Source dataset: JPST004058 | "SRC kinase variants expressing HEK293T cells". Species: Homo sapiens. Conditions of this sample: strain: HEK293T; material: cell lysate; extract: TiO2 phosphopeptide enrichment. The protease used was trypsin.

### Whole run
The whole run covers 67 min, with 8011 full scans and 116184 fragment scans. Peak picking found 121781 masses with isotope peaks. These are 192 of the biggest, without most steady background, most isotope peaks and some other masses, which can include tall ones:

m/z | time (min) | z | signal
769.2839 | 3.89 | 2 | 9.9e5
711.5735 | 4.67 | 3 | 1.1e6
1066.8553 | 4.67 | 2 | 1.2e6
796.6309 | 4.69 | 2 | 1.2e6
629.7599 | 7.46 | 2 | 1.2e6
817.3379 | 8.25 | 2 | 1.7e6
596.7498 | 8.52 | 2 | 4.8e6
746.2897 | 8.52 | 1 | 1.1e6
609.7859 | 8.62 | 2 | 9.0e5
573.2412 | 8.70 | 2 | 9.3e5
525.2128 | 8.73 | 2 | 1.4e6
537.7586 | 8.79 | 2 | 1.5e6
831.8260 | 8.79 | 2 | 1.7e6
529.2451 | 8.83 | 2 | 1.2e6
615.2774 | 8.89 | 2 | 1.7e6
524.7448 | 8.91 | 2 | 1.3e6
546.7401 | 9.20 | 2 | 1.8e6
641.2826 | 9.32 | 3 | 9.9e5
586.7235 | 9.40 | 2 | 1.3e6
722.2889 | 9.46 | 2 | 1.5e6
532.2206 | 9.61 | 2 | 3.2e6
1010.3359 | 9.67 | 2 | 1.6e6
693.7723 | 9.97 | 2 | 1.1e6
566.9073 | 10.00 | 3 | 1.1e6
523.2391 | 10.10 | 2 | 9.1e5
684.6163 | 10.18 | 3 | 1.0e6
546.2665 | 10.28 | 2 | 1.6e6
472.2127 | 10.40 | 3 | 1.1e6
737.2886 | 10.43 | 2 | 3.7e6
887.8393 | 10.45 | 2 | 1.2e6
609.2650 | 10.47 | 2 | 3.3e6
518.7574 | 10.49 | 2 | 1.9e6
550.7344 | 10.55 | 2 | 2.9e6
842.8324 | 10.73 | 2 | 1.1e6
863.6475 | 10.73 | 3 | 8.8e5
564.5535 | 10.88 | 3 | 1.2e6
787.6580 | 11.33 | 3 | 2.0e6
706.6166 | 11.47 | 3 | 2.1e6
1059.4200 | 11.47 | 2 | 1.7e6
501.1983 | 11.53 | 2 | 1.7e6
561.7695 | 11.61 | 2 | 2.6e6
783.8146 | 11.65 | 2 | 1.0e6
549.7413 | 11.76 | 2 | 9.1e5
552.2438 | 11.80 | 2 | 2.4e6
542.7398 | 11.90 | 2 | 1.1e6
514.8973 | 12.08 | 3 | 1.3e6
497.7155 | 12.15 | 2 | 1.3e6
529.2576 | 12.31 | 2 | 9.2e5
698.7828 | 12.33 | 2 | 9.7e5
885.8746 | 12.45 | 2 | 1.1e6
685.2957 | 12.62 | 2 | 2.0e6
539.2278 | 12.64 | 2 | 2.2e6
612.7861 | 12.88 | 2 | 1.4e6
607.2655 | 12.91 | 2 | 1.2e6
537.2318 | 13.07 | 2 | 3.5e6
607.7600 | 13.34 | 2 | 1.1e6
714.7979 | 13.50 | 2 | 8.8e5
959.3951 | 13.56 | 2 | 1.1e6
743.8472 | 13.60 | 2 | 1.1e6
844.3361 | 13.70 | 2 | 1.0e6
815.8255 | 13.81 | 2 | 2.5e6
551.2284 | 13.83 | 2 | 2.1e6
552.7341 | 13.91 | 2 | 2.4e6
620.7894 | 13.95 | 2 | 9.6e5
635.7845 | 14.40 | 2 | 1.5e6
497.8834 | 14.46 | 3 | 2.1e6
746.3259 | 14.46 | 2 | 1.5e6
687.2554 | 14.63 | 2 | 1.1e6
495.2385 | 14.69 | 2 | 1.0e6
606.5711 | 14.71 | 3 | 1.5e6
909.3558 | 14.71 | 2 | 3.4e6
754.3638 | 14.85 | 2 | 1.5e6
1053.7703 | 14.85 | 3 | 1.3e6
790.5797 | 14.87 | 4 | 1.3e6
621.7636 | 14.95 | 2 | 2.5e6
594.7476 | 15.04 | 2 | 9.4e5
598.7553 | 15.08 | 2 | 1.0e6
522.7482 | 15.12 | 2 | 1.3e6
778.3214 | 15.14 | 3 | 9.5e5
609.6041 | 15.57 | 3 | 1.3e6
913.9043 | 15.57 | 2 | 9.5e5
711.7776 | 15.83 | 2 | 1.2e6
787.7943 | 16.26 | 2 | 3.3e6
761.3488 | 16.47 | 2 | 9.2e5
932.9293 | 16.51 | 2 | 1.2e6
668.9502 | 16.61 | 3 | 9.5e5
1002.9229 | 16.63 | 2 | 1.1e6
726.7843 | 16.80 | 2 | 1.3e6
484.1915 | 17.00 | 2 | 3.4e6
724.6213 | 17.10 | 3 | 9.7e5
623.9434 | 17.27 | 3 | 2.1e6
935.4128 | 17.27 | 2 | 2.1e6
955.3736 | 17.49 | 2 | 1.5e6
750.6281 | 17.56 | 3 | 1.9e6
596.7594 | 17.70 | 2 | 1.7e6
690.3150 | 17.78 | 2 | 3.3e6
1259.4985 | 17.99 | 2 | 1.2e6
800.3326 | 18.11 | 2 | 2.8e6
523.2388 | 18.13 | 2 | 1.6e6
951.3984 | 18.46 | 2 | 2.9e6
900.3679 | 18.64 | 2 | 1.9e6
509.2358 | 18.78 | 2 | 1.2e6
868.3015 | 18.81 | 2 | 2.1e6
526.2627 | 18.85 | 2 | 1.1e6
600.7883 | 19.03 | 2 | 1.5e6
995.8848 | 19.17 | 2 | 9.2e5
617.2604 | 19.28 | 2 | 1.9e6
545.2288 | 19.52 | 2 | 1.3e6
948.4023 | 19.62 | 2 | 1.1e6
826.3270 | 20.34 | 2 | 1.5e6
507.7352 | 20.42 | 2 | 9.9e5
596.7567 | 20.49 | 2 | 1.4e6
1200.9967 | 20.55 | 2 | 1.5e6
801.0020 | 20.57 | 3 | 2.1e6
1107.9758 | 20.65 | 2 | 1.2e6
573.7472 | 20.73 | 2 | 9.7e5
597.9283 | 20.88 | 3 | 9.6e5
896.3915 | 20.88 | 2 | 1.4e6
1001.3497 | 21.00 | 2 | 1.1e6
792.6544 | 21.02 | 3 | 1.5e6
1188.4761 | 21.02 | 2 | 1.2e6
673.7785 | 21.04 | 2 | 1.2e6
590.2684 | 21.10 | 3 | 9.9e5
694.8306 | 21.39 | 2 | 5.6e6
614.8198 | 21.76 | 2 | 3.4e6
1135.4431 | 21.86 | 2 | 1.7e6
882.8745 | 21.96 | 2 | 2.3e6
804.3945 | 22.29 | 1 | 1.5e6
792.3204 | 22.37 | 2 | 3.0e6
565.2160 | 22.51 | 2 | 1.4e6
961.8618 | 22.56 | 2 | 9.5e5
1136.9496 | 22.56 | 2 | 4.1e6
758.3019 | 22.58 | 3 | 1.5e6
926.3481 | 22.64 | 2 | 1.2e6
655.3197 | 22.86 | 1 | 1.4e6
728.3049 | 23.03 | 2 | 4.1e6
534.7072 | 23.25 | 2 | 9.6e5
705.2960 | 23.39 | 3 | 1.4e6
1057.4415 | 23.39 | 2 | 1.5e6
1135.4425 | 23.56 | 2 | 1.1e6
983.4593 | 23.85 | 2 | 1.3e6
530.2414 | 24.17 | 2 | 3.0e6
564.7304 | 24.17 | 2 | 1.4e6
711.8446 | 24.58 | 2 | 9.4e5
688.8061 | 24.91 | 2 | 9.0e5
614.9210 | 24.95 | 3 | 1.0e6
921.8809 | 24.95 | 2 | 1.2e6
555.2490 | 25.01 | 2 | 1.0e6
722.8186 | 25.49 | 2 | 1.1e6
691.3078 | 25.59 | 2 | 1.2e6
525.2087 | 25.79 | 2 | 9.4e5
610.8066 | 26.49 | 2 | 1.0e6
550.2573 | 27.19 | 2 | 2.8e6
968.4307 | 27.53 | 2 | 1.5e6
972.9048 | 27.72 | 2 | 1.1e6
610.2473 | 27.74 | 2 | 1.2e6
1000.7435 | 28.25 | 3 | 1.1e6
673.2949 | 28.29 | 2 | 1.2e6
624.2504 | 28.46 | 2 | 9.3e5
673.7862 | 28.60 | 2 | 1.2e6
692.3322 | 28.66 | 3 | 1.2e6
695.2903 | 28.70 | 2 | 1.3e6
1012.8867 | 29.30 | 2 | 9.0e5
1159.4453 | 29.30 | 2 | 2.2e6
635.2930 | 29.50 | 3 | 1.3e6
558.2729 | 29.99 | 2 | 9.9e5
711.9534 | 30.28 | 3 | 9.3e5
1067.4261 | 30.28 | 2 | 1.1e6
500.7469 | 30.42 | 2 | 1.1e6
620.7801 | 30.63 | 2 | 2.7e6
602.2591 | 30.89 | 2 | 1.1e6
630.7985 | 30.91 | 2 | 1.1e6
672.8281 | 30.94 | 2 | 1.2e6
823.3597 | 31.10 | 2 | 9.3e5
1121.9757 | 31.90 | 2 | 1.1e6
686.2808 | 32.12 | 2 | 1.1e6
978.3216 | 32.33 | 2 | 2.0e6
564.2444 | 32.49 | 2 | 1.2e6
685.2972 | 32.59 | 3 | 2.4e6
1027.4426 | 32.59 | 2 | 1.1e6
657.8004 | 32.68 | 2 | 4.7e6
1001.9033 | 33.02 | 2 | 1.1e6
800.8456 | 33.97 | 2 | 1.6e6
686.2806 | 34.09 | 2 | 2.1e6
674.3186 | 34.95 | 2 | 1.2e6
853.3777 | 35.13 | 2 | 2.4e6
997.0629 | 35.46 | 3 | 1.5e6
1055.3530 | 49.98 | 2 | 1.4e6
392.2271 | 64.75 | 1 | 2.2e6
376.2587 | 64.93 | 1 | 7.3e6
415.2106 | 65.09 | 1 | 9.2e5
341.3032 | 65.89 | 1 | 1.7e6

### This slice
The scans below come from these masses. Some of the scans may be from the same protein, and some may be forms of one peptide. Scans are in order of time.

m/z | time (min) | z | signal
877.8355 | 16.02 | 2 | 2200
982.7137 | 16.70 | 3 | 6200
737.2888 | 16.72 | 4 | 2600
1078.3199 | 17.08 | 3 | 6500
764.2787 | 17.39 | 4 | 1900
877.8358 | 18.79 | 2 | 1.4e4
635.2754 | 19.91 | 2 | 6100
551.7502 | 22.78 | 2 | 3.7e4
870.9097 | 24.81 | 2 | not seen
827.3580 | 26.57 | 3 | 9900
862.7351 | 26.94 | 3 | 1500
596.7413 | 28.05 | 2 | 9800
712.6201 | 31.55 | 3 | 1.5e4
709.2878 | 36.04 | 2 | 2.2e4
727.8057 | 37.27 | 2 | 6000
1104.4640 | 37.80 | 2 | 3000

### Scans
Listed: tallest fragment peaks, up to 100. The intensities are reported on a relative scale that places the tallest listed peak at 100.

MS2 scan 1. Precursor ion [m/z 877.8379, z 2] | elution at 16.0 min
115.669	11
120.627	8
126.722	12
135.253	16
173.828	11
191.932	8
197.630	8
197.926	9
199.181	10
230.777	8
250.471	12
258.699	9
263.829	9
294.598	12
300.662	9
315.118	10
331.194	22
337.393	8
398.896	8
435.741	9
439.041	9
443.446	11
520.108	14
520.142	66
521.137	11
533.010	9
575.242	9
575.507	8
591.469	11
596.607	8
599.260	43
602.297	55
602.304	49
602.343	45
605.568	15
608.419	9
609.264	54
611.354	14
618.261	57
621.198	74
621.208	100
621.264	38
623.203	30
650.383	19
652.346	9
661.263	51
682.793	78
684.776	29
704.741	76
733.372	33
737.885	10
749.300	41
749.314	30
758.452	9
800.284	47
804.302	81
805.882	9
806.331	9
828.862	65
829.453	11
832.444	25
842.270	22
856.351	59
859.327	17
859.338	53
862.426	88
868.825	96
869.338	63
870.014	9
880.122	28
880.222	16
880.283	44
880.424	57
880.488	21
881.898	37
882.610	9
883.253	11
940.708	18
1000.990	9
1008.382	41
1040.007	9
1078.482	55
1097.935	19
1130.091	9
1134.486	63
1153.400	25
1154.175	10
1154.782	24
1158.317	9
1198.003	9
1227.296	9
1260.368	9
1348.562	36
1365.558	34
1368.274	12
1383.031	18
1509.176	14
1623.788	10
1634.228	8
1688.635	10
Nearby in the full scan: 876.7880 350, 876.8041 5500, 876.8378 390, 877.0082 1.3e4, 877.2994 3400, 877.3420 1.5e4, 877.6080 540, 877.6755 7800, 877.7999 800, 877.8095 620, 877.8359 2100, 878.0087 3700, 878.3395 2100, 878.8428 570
Sequence: FY(+79.97)ETKEESY(+79.97)SPSK
Estimated confidence: very likely
Close rivals: none
Protein: Remodeling and spacing factor 1 (RSF1, Q96T23)
Fragment matches: 331.194 = y3; 520.142 = b3; 609.264 = y10-18^2; 618.261 = y10^2; 621.198 = b4; 661.263 = y5; 682.793 = y11^2; 749.300 = b5; 804.302 = y12^2; 859.327 = y7-18; 868.825 = prec-18^2; 1134.486 = y9

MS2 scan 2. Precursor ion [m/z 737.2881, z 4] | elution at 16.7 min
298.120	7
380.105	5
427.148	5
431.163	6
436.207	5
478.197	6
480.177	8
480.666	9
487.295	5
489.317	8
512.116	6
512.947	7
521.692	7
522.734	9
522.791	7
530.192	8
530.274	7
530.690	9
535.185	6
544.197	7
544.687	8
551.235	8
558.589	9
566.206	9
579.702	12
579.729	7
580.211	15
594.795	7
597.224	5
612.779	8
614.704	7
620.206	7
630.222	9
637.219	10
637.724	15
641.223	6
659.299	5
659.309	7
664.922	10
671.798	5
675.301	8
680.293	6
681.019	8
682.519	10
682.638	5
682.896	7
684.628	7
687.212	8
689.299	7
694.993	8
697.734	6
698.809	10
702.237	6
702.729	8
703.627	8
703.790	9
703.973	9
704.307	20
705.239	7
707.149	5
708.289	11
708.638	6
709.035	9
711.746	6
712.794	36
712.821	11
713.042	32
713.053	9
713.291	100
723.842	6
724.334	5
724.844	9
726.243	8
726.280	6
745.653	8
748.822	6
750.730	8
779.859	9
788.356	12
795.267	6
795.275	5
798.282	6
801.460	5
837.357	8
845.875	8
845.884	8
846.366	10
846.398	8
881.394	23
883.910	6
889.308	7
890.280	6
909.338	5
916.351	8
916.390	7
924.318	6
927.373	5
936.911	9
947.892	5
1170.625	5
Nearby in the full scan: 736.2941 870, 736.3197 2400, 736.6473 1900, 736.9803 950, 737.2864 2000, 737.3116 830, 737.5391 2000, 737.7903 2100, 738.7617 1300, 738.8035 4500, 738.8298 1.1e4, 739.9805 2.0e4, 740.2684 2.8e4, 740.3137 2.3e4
Sequence: GRS(+79.97)TDEY(+79.97)SEADEEEEEEEGKPSRK
Estimated confidence: long shot
Close rivals: GRSTDEY(+79.97)S(+79.97)EADEEEEEEEGKPSRK [long shot]; GRST(+79.97)DEY(+79.97)SEADEEEEEEEGKPSRK [long shot]; GRS(+79.97)TDEYS(+79.97)EADEEEEEEEGKPSRK [long shot]
The peaks do not settle the modification site.
Protein: Remodeling and spacing factor 1 (RSF1, Q96T23), if the peptide is right
Fragment matches (first sequence): 487.295 = y4; 530.274 = y9^2; 544.197 = b9-98^2; 579.702 = b10-98^2; 594.795 = y10^2; 637.219 = b11-98^2; 637.724 = b11-98^2 iso1; 659.309 = y11^2; 712.794 = prec-98^4; 713.042 = prec-98^4 iso1; 713.291 = prec-98^4 iso2; 723.842 = y12^2; 726.243 = b6; 750.730 = b12^2; 779.859 = y13-17^2; 788.356 = y13^2; 801.460 = y7; 837.357 = y14-17^2; 845.875 = y14^2; 881.394 = y15^2; 936.911 = y16-18^2

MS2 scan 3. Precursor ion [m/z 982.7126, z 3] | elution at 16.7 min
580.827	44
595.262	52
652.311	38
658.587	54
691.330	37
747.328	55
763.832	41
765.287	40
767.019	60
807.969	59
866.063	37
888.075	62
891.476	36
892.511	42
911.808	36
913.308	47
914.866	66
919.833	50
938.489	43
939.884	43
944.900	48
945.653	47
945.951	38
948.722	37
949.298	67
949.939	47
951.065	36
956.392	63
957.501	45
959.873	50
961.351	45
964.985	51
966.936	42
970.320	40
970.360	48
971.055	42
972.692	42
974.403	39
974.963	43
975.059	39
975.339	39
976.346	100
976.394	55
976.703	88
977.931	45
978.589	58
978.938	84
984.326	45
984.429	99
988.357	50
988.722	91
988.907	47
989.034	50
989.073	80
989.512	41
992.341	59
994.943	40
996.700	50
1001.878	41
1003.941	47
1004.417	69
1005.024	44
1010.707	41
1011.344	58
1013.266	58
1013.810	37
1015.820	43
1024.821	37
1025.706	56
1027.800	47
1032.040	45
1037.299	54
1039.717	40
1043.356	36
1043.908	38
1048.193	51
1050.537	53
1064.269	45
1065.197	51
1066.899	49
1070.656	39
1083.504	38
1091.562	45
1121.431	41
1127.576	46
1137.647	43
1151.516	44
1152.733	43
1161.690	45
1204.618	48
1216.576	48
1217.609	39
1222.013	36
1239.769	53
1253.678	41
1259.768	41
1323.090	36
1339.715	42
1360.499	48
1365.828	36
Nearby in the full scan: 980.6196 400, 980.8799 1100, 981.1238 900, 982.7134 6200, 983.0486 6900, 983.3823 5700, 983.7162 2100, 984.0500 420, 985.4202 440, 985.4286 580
Sequence: GRSTDEY(+79.97)S(+79.97)EADEEEEEEEGKPSRK
Estimated confidence: long shot
Close rivals: GRS(+79.97)TDEY(+79.97)SEADEEEEEEEGKPSRK [long shot]; GRSTDEY(+79.97)SEADEEEEEEEGKPS(+79.97)RK [long shot]; GRST(+79.97)DEY(+79.97)SEADEEEEEEEGKPSRK [long shot]
The peaks do not settle the modification site.
Protein: Remodeling and spacing factor 1 (RSF1, Q96T23), if the peptide is right
Fragment matches (first sequence): 976.703 = prec-18^3

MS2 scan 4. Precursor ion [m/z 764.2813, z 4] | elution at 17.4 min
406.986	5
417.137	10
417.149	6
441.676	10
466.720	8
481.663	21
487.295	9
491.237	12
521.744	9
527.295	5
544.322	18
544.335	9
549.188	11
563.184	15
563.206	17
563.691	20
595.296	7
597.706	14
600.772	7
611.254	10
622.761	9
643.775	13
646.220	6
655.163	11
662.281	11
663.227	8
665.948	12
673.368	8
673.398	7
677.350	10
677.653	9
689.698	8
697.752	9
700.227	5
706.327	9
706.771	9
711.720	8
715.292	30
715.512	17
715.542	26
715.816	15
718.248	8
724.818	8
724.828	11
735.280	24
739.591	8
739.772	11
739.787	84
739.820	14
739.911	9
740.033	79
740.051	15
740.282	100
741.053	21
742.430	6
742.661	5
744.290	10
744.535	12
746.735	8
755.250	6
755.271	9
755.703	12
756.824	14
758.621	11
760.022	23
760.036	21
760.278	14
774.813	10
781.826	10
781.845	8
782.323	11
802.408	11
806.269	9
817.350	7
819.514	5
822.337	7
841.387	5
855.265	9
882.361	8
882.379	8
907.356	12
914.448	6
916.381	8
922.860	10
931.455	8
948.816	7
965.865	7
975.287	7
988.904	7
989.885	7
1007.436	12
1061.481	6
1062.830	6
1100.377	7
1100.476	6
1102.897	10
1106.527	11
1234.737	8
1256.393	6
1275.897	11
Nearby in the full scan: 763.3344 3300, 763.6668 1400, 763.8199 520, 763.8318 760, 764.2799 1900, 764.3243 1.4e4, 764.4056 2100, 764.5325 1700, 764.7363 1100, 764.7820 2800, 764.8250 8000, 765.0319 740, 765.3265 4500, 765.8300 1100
Sequence: RGRS(+79.97)T(+79.97)DEYS(+79.97)EADEEEEEEEGKPSR
Estimated confidence: long shot
Close rivals: RGRS(+79.97)TDEY(+79.97)S(+79.97)EADEEEEEEEGKPSR [long shot]; RGRS(+79.97)T(+79.97)DEY(+79.97)SEADEEEEEEEGKPSR [long shot]; RGRST(+79.97)DEY(+79.97)S(+79.97)EADEEEEEEEGKPSR [long shot]
The peaks do not settle the modification site.
Protein: Remodeling and spacing factor 1 (RSF1, Q96T23)
Fragment matches (first sequence): 417.137 = b6^2; 481.663 = b7^2; 487.295 = y4; 521.744 = y9-18^2; 527.295 = y5-17; 544.322 = y5; 563.184 = b8^2; 597.706 = b9-98^2; 673.368 = y6; 697.752 = b11-98^2; 700.227 = b5-18; 718.248 = b5; 739.787 = prec-98^4; 740.033 = prec-98^4 iso1; 740.282 = prec-98^4 iso2; 746.735 = b11^2; 755.250 = b12-98^2; 760.022 = prec-17^4; 760.278 = prec-17^4 iso1; 781.826 = y13^2; 782.323 = y13^2 iso1; 802.408 = y7; 817.350 = y14^2; 916.381 = y16-98^2; 931.455 = y8; 948.816 = b15-98^2; 1102.897 = y18-17^2; 1275.897 = b20-17^2

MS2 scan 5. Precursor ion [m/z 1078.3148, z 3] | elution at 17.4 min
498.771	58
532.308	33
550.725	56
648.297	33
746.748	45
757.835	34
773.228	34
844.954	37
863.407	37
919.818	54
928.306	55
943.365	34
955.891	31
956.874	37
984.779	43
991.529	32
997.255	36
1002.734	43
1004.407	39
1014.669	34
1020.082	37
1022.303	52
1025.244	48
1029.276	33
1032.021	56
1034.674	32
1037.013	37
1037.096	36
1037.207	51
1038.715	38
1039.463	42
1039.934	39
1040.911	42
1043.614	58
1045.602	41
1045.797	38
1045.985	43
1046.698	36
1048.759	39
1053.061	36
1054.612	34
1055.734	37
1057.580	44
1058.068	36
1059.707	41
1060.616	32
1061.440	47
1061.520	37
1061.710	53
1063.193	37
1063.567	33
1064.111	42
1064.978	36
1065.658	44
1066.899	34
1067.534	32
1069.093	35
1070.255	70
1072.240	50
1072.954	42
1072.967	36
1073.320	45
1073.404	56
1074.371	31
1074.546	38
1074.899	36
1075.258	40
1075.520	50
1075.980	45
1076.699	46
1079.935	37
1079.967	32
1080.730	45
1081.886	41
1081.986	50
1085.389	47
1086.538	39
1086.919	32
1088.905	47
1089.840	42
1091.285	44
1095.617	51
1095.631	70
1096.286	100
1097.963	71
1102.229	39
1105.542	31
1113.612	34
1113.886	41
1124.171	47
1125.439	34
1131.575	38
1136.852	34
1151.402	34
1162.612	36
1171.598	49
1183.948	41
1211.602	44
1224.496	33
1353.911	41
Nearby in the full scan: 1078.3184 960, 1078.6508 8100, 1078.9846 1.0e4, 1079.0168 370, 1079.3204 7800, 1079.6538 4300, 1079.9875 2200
Sequence: no reliable match

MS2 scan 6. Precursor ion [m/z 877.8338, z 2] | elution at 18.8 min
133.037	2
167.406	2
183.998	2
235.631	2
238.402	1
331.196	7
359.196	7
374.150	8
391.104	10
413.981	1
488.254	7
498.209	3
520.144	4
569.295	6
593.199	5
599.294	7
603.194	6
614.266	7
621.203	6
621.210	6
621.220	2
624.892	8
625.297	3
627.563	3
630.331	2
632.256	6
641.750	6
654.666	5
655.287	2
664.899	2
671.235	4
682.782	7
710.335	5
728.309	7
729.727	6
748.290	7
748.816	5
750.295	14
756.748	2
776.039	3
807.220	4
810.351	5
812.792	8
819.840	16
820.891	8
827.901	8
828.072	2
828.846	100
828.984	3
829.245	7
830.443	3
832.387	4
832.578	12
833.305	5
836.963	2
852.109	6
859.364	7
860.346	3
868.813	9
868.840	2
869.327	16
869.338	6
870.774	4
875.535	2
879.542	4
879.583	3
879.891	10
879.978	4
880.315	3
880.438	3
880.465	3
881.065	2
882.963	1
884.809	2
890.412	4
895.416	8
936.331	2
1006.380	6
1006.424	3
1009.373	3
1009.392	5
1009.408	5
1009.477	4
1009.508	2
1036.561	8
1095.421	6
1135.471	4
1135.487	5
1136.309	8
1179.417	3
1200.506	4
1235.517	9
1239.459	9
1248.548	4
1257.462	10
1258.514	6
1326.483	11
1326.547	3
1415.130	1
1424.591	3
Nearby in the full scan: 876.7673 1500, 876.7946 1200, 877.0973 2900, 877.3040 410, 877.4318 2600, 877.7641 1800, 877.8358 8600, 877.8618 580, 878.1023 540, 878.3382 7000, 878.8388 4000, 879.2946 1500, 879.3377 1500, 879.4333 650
Same precursor as scan 1, but 3 min later. A modification may sit on another residue here, which would move the fragments between the two sites. Shared peaks include that scan's b3, b4, y3 and y11^2.
Sequence: FY(+79.97)ETKEESYS(+79.97)PSK
Estimated confidence: likely
Close rivals: FY(+79.97)ETKEESY(+79.97)SPSK [long shot]; FY(+79.97)ETKEES(+79.97)YSPSK [long shot]
The peaks do not settle the modification site.
Protein: Remodeling and spacing factor 1 (RSF1, Q96T23)
Fragment matches (first sequence): 331.196 = y3; 391.104 = b2; 520.144 = b3; 593.199 = a4; 603.194 = b4-18; 621.203 = b4; 682.782 = y11^2; 748.290 = y6; 828.846 = prec-98^2; 868.840 = prec-18^2; 869.327 = prec-17^2; 1006.380 = y8; 1235.517 = y10; 1239.459 = b9-18; 1257.462 = b9; 1326.483 = b10-98

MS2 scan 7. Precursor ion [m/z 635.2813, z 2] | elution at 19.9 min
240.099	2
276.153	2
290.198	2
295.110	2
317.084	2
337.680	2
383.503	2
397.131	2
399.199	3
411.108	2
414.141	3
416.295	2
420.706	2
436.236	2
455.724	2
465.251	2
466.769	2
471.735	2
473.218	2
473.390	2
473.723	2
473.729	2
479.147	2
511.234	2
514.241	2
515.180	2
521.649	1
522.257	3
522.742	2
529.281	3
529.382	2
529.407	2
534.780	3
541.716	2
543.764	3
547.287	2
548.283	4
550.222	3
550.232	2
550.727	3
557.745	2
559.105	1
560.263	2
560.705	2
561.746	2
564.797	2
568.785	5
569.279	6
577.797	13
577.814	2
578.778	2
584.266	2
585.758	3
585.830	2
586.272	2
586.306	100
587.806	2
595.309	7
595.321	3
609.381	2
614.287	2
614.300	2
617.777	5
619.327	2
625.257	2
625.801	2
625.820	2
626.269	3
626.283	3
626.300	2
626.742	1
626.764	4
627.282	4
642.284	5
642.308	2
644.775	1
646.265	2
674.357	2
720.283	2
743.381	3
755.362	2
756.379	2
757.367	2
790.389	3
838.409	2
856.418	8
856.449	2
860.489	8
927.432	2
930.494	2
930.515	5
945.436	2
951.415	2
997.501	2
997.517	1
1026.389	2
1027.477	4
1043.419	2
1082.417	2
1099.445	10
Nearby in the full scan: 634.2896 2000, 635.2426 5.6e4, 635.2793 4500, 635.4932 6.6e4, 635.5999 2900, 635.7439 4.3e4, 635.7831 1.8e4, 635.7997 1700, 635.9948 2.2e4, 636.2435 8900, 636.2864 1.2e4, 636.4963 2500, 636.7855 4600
Sequence: GIY(+79.97)TLNEHDK
Estimated confidence: very likely
Close rivals: none
Protein: Protein FAM83B (FAM83B, Q5T0W9)
Fragment matches: 399.199 = y3; 414.141 = b3; 515.180 = b4; 541.716 = y8-17^2; 550.222 = y8^2; 550.727 = y8^2 iso1; 625.257 = y5-17; 626.269 = prec-18^2; 626.764 = prec-17^2; 642.284 = y5; 755.362 = y6; 838.409 = y7-18; 856.418 = y7; 1082.417 = y8-17; 1099.445 = y8

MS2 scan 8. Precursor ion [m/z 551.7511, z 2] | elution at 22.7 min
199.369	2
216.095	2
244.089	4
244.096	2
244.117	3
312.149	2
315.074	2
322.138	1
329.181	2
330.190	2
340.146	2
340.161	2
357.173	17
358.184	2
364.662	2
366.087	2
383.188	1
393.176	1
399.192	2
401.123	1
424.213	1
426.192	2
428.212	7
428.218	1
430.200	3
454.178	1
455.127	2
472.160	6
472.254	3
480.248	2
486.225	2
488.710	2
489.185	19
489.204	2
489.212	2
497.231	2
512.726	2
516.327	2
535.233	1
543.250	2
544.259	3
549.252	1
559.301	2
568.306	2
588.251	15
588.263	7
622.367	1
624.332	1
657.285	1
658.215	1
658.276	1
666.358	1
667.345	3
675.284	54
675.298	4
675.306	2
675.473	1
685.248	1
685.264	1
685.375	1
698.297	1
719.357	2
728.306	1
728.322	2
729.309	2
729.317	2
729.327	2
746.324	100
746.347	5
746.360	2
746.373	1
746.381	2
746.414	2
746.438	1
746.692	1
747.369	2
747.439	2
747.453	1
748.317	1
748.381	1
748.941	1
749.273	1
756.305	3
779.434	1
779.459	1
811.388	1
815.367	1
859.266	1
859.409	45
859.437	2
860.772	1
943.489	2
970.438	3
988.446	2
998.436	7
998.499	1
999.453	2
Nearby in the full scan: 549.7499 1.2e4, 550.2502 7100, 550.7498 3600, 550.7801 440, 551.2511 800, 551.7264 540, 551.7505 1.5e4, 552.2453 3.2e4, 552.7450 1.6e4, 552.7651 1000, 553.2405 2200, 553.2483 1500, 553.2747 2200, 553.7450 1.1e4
Sequence: NEIASVAY(+79.97)R
Estimated confidence: near certain
Close rivals: none
Protein: Eukaryotic translation initiation factor 3 subunit D (EIF3D, O15371)
Fragment matches: 216.095 = a2; 244.096 = b2; 315.074 = int AY(+79.97); 329.181 = a3; 340.146 = b3-17; 357.173 = b3; 364.662 = y6-18^2; 401.123 = y2-17; 428.212 = b4; 430.200 = y7^2; 472.160 = y3-17; 489.185 = y3; 497.231 = b5-18; 588.251 = y4; 657.285 = y5-18; 667.345 = b7-18; 675.284 = y5; 728.306 = y6-18; 729.309 = y6-17; 746.324 = y6; 859.409 = y7; 970.438 = y8-18; 988.446 = y8

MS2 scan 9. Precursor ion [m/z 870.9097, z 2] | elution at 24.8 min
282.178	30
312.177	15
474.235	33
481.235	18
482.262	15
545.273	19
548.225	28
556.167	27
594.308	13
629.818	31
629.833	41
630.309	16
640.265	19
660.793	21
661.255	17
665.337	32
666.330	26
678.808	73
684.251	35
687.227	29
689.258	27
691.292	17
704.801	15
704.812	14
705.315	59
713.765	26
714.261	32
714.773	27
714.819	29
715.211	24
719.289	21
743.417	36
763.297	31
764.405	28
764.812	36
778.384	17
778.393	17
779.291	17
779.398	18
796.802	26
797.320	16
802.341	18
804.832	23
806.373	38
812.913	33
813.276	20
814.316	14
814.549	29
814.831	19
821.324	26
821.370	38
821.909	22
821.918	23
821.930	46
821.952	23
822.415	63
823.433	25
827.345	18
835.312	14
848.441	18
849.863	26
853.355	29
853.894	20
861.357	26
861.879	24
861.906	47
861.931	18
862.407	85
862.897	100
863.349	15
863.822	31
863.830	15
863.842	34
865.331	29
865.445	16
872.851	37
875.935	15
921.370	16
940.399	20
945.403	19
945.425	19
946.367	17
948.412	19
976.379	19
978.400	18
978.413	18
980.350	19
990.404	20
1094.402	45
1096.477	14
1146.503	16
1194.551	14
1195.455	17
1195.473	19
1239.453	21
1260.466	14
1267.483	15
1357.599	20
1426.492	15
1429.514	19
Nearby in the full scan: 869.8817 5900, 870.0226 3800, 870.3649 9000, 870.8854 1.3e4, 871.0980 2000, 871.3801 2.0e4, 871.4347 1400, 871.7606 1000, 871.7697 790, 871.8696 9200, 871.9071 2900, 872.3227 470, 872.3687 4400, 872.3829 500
Sequence: EALAPNSLS(+79.97)PSPQGHR
Estimated confidence: likely
Close rivals: EALAPNS(+79.97)LSPSPQGHR [long shot]
The peaks do not settle the modification site.
Protein: Phosphatidylinositol 4,5-bisphosphate 5-phosphatase A (INPP5J, Q15735)
Fragment matches (first sequence): 312.177 = y2; 482.262 = b5; 594.308 = y5; 629.818 = y12-98^2; 665.337 = b7-18; 678.808 = y12^2; 705.315 = y13-18^2; 778.393 = y7; 779.398 = b8-17; 806.373 = y15^2; 821.918 = prec-98^2; 861.906 = prec-18^2; 862.407 = prec-17^2; 865.445 = b9-98; 945.403 = y8

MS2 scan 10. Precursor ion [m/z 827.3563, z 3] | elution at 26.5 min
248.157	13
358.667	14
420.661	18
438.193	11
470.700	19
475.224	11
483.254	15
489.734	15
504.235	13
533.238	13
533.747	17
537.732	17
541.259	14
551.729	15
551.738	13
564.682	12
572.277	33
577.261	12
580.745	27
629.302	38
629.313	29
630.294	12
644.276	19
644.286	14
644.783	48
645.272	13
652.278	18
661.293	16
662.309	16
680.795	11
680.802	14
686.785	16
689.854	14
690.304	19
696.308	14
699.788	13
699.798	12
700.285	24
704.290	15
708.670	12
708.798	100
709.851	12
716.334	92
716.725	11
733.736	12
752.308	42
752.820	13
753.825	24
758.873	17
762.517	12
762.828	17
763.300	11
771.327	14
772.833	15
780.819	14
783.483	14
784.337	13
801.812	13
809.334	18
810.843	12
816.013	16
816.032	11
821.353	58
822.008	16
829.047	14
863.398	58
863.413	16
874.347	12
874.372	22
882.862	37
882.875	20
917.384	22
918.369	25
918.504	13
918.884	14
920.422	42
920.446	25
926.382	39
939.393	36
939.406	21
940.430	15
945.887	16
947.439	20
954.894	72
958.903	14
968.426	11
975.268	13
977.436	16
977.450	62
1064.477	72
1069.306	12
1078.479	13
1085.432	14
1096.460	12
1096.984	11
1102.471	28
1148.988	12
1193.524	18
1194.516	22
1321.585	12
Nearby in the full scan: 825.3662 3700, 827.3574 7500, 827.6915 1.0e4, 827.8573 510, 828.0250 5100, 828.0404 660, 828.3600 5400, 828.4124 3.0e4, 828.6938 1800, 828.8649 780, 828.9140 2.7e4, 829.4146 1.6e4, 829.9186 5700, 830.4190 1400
Sequence: QDHPSSMGVYGQESGGFSGPGENR
Estimated confidence: near certain
Close rivals: none
Protein: RNA-binding protein EWS (EWSR1, Q01844)
Fragment matches: 358.667 = y7^2; 420.661 = b8^2; 475.224 = y4; 551.738 = b10^2; 572.277 = y5; 629.302 = y6; 644.276 = b12^2; 652.278 = b6; 661.293 = y13^2; 680.795 = y14-18^2; 699.788 = b13-18^2; 700.285 = b13-17^2; 708.798 = b13^2; 716.334 = y7; 752.308 = b14^2; 762.828 = y15-17^2; 771.327 = y15^2; 780.819 = b15^2; 809.334 = b16^2; 821.353 = prec-18^3; 863.398 = y8; 874.347 = b17-17^2; 882.862 = b17^2; 917.384 = b18-18^2; 920.422 = y9; 926.382 = b18^2; 939.393 = b9; 945.887 = b19-18^2; 954.894 = b19^2; 977.450 = y10; 1064.477 = y11; 1085.432 = b10-17; 1096.460 = b22^2; 1102.471 = b10; 1193.524 = y12; 1321.585 = y13

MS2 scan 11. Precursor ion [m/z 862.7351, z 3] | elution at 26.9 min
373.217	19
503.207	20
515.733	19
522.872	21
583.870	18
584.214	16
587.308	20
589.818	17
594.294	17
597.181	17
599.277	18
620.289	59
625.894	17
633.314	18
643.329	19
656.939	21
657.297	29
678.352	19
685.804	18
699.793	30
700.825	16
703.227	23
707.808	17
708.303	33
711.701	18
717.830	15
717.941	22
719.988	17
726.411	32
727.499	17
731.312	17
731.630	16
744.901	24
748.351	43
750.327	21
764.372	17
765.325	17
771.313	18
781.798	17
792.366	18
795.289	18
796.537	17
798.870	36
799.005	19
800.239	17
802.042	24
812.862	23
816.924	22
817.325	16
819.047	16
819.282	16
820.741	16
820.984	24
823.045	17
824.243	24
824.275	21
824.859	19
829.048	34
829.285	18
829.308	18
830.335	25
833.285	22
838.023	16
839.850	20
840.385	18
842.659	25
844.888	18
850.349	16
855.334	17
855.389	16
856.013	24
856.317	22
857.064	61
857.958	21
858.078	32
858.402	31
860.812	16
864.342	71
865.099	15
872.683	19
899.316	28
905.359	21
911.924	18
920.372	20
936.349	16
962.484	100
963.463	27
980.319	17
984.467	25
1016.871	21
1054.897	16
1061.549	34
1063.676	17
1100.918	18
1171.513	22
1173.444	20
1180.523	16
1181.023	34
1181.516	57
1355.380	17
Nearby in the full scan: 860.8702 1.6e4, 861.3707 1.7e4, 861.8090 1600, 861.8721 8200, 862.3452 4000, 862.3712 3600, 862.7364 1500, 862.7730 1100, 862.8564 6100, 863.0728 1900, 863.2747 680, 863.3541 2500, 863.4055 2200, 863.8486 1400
Sequence: ILGENAKPNY(+79.97)GC(+57.02)QVTIQSEQEK
Estimated confidence: very likely
Close rivals: none
Protein: Activating signal cointegrator 1 complex subunit 3 (ASCC3, Q8N3C0)
Fragment matches: 620.289 = y5; 726.411 = b7; 731.312 = y6-17; 748.351 = y6; 812.862 = b14^2; 857.064 = prec-17^3; 962.484 = y8; 1061.549 = y9; 1171.513 = y20-18^2; 1180.523 = b10

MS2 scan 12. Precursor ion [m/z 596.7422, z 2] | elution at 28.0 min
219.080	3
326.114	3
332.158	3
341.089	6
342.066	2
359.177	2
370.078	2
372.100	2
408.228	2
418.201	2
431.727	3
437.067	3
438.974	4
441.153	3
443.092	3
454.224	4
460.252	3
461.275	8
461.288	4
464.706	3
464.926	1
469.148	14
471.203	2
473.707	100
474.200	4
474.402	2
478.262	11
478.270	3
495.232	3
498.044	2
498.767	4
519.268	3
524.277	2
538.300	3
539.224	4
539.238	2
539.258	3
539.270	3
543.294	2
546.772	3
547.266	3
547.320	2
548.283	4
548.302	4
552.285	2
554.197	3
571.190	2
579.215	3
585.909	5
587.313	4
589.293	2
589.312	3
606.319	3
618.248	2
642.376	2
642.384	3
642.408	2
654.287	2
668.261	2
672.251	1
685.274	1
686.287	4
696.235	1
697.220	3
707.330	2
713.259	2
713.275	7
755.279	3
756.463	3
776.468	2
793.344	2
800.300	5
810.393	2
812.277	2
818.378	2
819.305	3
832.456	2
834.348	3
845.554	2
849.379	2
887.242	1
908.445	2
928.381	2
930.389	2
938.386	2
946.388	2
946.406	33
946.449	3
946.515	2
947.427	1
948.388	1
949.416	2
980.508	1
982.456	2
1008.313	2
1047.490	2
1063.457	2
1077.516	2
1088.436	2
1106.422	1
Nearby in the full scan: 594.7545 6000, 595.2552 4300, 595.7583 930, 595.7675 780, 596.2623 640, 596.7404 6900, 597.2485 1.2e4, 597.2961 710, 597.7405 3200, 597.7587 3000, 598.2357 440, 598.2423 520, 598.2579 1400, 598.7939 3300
Sequence: DMPY(+79.97)QPFSK
Estimated confidence: near certain
Close rivals: none
Protein: Eukaryotic translation initiation factor 3 subunit D (EIF3D, O15371)
Fragment matches: 219.080 = a2; 326.114 = b3-18; 332.158 = int PFS; 341.089 = int PY(+79.97); 460.252 = y4-18; 464.706 = y7-18^2; 469.148 = int PY(+79.97)Q; 473.707 = y7^2; 478.262 = y4; 539.224 = y8^2; 589.293 = y5-17; 606.319 = y5; 800.300 = int PY(+79.97)QPFS; 812.277 = b6; 928.381 = y7-18; 946.406 = y7

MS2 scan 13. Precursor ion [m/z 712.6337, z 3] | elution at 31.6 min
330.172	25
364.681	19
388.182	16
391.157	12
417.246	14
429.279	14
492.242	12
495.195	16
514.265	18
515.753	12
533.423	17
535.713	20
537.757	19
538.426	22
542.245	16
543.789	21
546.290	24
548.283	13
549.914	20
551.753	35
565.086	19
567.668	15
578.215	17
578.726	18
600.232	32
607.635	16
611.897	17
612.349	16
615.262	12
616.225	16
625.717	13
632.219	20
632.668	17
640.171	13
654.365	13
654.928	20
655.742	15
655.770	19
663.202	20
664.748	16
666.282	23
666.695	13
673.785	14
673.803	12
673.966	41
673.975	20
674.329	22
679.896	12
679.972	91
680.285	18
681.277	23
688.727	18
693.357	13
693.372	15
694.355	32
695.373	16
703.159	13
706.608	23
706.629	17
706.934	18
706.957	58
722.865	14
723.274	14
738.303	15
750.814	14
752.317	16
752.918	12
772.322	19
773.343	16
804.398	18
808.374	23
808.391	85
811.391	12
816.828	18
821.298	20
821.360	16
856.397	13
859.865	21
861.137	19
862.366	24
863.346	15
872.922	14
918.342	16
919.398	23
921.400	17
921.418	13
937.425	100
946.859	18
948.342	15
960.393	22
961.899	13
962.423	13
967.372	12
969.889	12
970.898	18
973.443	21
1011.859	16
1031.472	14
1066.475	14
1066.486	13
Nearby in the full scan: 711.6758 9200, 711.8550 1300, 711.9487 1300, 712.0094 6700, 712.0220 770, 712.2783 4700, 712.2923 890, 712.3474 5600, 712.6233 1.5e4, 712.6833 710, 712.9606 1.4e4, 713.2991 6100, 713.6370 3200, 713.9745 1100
Sequence: PY(+79.97)RIESDEEEDFENVGK
Estimated confidence: toss-up
Close rivals: PYRIES(+79.97)DEEEDFENVGK [long shot]
The peaks do not settle the modification site.
Protein: Remodeling and spacing factor 1 (RSF1, Q96T23), if the peptide is right
Fragment matches (first sequence): 417.246 = y4; 535.713 = b8^2; 546.290 = y5; 600.232 = b9^2; 655.742 = b10-18^2; 655.770 = y11^2; 664.748 = b10^2; 679.972 = prec-98^3; 680.285 = y16^3; 693.357 = y6; 706.629 = prec-18^3; 706.957 = prec-17^3; 808.391 = y7; 919.398 = y8-18; 937.425 = y8; 1066.475 = y9

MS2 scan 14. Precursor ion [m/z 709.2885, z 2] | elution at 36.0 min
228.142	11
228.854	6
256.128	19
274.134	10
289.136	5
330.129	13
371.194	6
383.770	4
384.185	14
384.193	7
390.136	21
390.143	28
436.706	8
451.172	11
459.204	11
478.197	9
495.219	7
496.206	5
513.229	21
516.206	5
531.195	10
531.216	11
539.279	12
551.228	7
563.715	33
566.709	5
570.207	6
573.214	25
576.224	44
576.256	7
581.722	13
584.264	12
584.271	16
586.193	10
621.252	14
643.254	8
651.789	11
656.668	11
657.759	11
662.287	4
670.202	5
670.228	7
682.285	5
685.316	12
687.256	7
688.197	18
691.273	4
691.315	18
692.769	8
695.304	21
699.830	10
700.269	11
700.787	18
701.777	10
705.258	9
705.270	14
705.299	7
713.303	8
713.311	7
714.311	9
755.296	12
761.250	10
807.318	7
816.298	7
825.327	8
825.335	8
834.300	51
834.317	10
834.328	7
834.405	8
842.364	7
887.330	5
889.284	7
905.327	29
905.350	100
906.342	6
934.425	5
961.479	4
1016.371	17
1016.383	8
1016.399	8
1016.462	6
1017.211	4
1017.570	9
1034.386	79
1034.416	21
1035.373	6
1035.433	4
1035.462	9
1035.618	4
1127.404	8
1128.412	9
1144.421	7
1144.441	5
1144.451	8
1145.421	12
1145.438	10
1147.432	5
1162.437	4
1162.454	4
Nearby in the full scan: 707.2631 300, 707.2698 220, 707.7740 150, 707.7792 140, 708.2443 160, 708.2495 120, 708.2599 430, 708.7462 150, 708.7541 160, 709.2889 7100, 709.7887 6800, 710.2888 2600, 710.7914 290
Sequence: unidentified

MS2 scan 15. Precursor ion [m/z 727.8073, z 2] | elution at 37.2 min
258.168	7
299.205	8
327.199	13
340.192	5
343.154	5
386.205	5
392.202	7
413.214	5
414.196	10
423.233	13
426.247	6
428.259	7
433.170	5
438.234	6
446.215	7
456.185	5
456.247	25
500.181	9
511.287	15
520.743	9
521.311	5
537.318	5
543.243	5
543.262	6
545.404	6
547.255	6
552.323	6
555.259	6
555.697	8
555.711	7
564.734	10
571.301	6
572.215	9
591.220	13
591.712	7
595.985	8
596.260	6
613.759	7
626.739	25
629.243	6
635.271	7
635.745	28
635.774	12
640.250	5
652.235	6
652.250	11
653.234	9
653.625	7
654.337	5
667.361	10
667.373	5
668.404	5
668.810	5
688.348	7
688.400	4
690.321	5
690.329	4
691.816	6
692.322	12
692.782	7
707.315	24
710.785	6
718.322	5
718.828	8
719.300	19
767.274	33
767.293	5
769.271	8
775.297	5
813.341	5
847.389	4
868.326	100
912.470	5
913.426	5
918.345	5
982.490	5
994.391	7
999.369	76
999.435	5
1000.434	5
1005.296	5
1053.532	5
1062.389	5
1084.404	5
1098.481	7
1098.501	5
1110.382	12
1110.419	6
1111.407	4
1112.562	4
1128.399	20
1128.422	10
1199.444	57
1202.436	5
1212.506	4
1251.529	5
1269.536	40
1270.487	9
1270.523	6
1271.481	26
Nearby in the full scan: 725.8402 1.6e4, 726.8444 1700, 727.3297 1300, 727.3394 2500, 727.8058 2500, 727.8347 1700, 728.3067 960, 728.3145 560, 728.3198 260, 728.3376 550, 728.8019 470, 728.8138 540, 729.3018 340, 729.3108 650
Sequence: ALAAEMTDY(+79.97)FSR
Estimated confidence: near certain
Close rivals: none
Protein: Activating signal cointegrator 1 complex subunit 3 (ASCC3, Q8N3C0)
Fragment matches: 327.199 = b4; 438.234 = b5-18; 456.247 = b5; 500.181 = y7^2; 555.697 = y8-18^2; 591.220 = y9-18^2; 591.712 = y9-17^2; 626.739 = y10-18^2; 635.745 = y10^2; 652.250 = y4; 719.300 = prec-17^2; 767.274 = y5; 868.326 = y6; 999.369 = y7; 1110.382 = y8-18; 1128.399 = y8; 1199.444 = y9; 1270.487 = y10
Probably mixed in: AIGDGEDEMLFTR (2+), giving 414.196 = b5; 423.233 = y3; 543.243 = b6; 667.361 = y5; 1269.536 = y11

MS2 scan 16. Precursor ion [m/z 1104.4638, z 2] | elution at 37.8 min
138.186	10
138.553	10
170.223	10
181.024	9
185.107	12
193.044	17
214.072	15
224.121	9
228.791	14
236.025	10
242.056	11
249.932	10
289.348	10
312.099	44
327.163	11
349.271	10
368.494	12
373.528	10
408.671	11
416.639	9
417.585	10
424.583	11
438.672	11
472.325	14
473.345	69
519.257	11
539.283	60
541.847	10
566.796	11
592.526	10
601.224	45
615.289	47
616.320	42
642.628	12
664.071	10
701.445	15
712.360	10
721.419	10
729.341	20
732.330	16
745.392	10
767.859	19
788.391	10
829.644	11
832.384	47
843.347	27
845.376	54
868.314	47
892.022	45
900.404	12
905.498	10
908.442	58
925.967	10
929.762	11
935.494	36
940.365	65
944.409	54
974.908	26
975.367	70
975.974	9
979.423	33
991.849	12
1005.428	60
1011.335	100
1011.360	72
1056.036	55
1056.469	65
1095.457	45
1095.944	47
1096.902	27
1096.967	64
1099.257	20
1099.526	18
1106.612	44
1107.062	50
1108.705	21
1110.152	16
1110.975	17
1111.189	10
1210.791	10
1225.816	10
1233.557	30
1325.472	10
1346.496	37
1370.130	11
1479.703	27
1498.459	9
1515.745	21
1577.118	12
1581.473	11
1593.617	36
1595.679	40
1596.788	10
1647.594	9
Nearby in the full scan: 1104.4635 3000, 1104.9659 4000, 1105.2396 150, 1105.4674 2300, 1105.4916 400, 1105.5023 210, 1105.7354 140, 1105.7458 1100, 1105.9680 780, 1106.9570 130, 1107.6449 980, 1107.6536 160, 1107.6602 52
Sequence: MQQLNNMDEVC(+57.02)Y(+79.97)ENVLK
Estimated confidence: very likely
Close rivals: none
Protein: Activating signal cointegrator 1 complex subunit 3 (ASCC3, Q8N3C0)
Fragment matches: 615.289 = b5; 729.341 = b6; 843.347 = b7-17; 845.376 = y6; 974.908 = y15^2; 1095.457 = prec-18^2; 1095.944 = prec-17^2; 1346.496 = b11-17; 1593.617 = y12

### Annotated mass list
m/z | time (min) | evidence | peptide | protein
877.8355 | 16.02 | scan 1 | FY(+79.97)ETKEESY(+79.97)SPSK | RSF1
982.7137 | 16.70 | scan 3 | GRSTDEY(+79.97)S(+79.97)EADEEEEEEEGKPSRK (only a guess) | RSF1, if the peptide is right
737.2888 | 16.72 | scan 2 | GRS(+79.97)TDEY(+79.97)SEADEEEEEEEGKPSRK (only a guess) | RSF1, if the peptide is right
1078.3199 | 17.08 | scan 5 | unknown | -
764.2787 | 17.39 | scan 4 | RGRS(+79.97)T(+79.97)DEYS(+79.97)EADEEEEEEEGKPSR (site uncertain) | RSF1
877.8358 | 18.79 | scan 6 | FY(+79.97)ETKEESYS(+79.97)PSK (site uncertain) | RSF1
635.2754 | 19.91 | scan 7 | GIY(+79.97)TLNEHDK | FAM83B
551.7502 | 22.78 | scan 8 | NEIASVAY(+79.97)R | EIF3D
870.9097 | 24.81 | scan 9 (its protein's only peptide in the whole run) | EALAPNSLS(+79.97)PSPQGHR (site uncertain) | INPP5J (rests on one peptide)
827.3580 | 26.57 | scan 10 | QDHPSSMGVYGQESGGFSGPGENR | EWSR1
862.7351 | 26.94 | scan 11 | ILGENAKPNY(+79.97)GC(+57.02)QVTIQSEQEK | ASCC3
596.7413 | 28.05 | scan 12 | DMPY(+79.97)QPFSK | EIF3D
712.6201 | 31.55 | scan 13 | PY(+79.97)RIESDEEEDFENVGK (uncertain) | RSF1, if the peptide is right
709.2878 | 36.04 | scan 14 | unknown | -
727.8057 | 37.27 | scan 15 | ALAAEMTDY(+79.97)FSR | ASCC3
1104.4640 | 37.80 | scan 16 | MQQLNNMDEVC(+57.02)Y(+79.97)ENVLK | ASCC3

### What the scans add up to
- Scans 1, 4 and 6: 2 peptides of Remodeling and spacing factor 1 (RSF1, Q96T23). These scans cover residues 464-476 and 1274-1297 of its 1441 residues. Scans 2, 3 and 13 may belong here too.
- Scans 8 and 12: 2 peptides of Eukaryotic translation initiation factor 3 subunit D (EIF3D, O15371). These scans cover residues 27-35 and 351-359 of its 548 residues.
- Scans 11, 15 and 16: 3 peptides of Activating signal cointegrator 1 complex subunit 3 (ASCC3, Q8N3C0). These scans cover residues 313-334, 541-552 and 694-710 of its 2202 residues.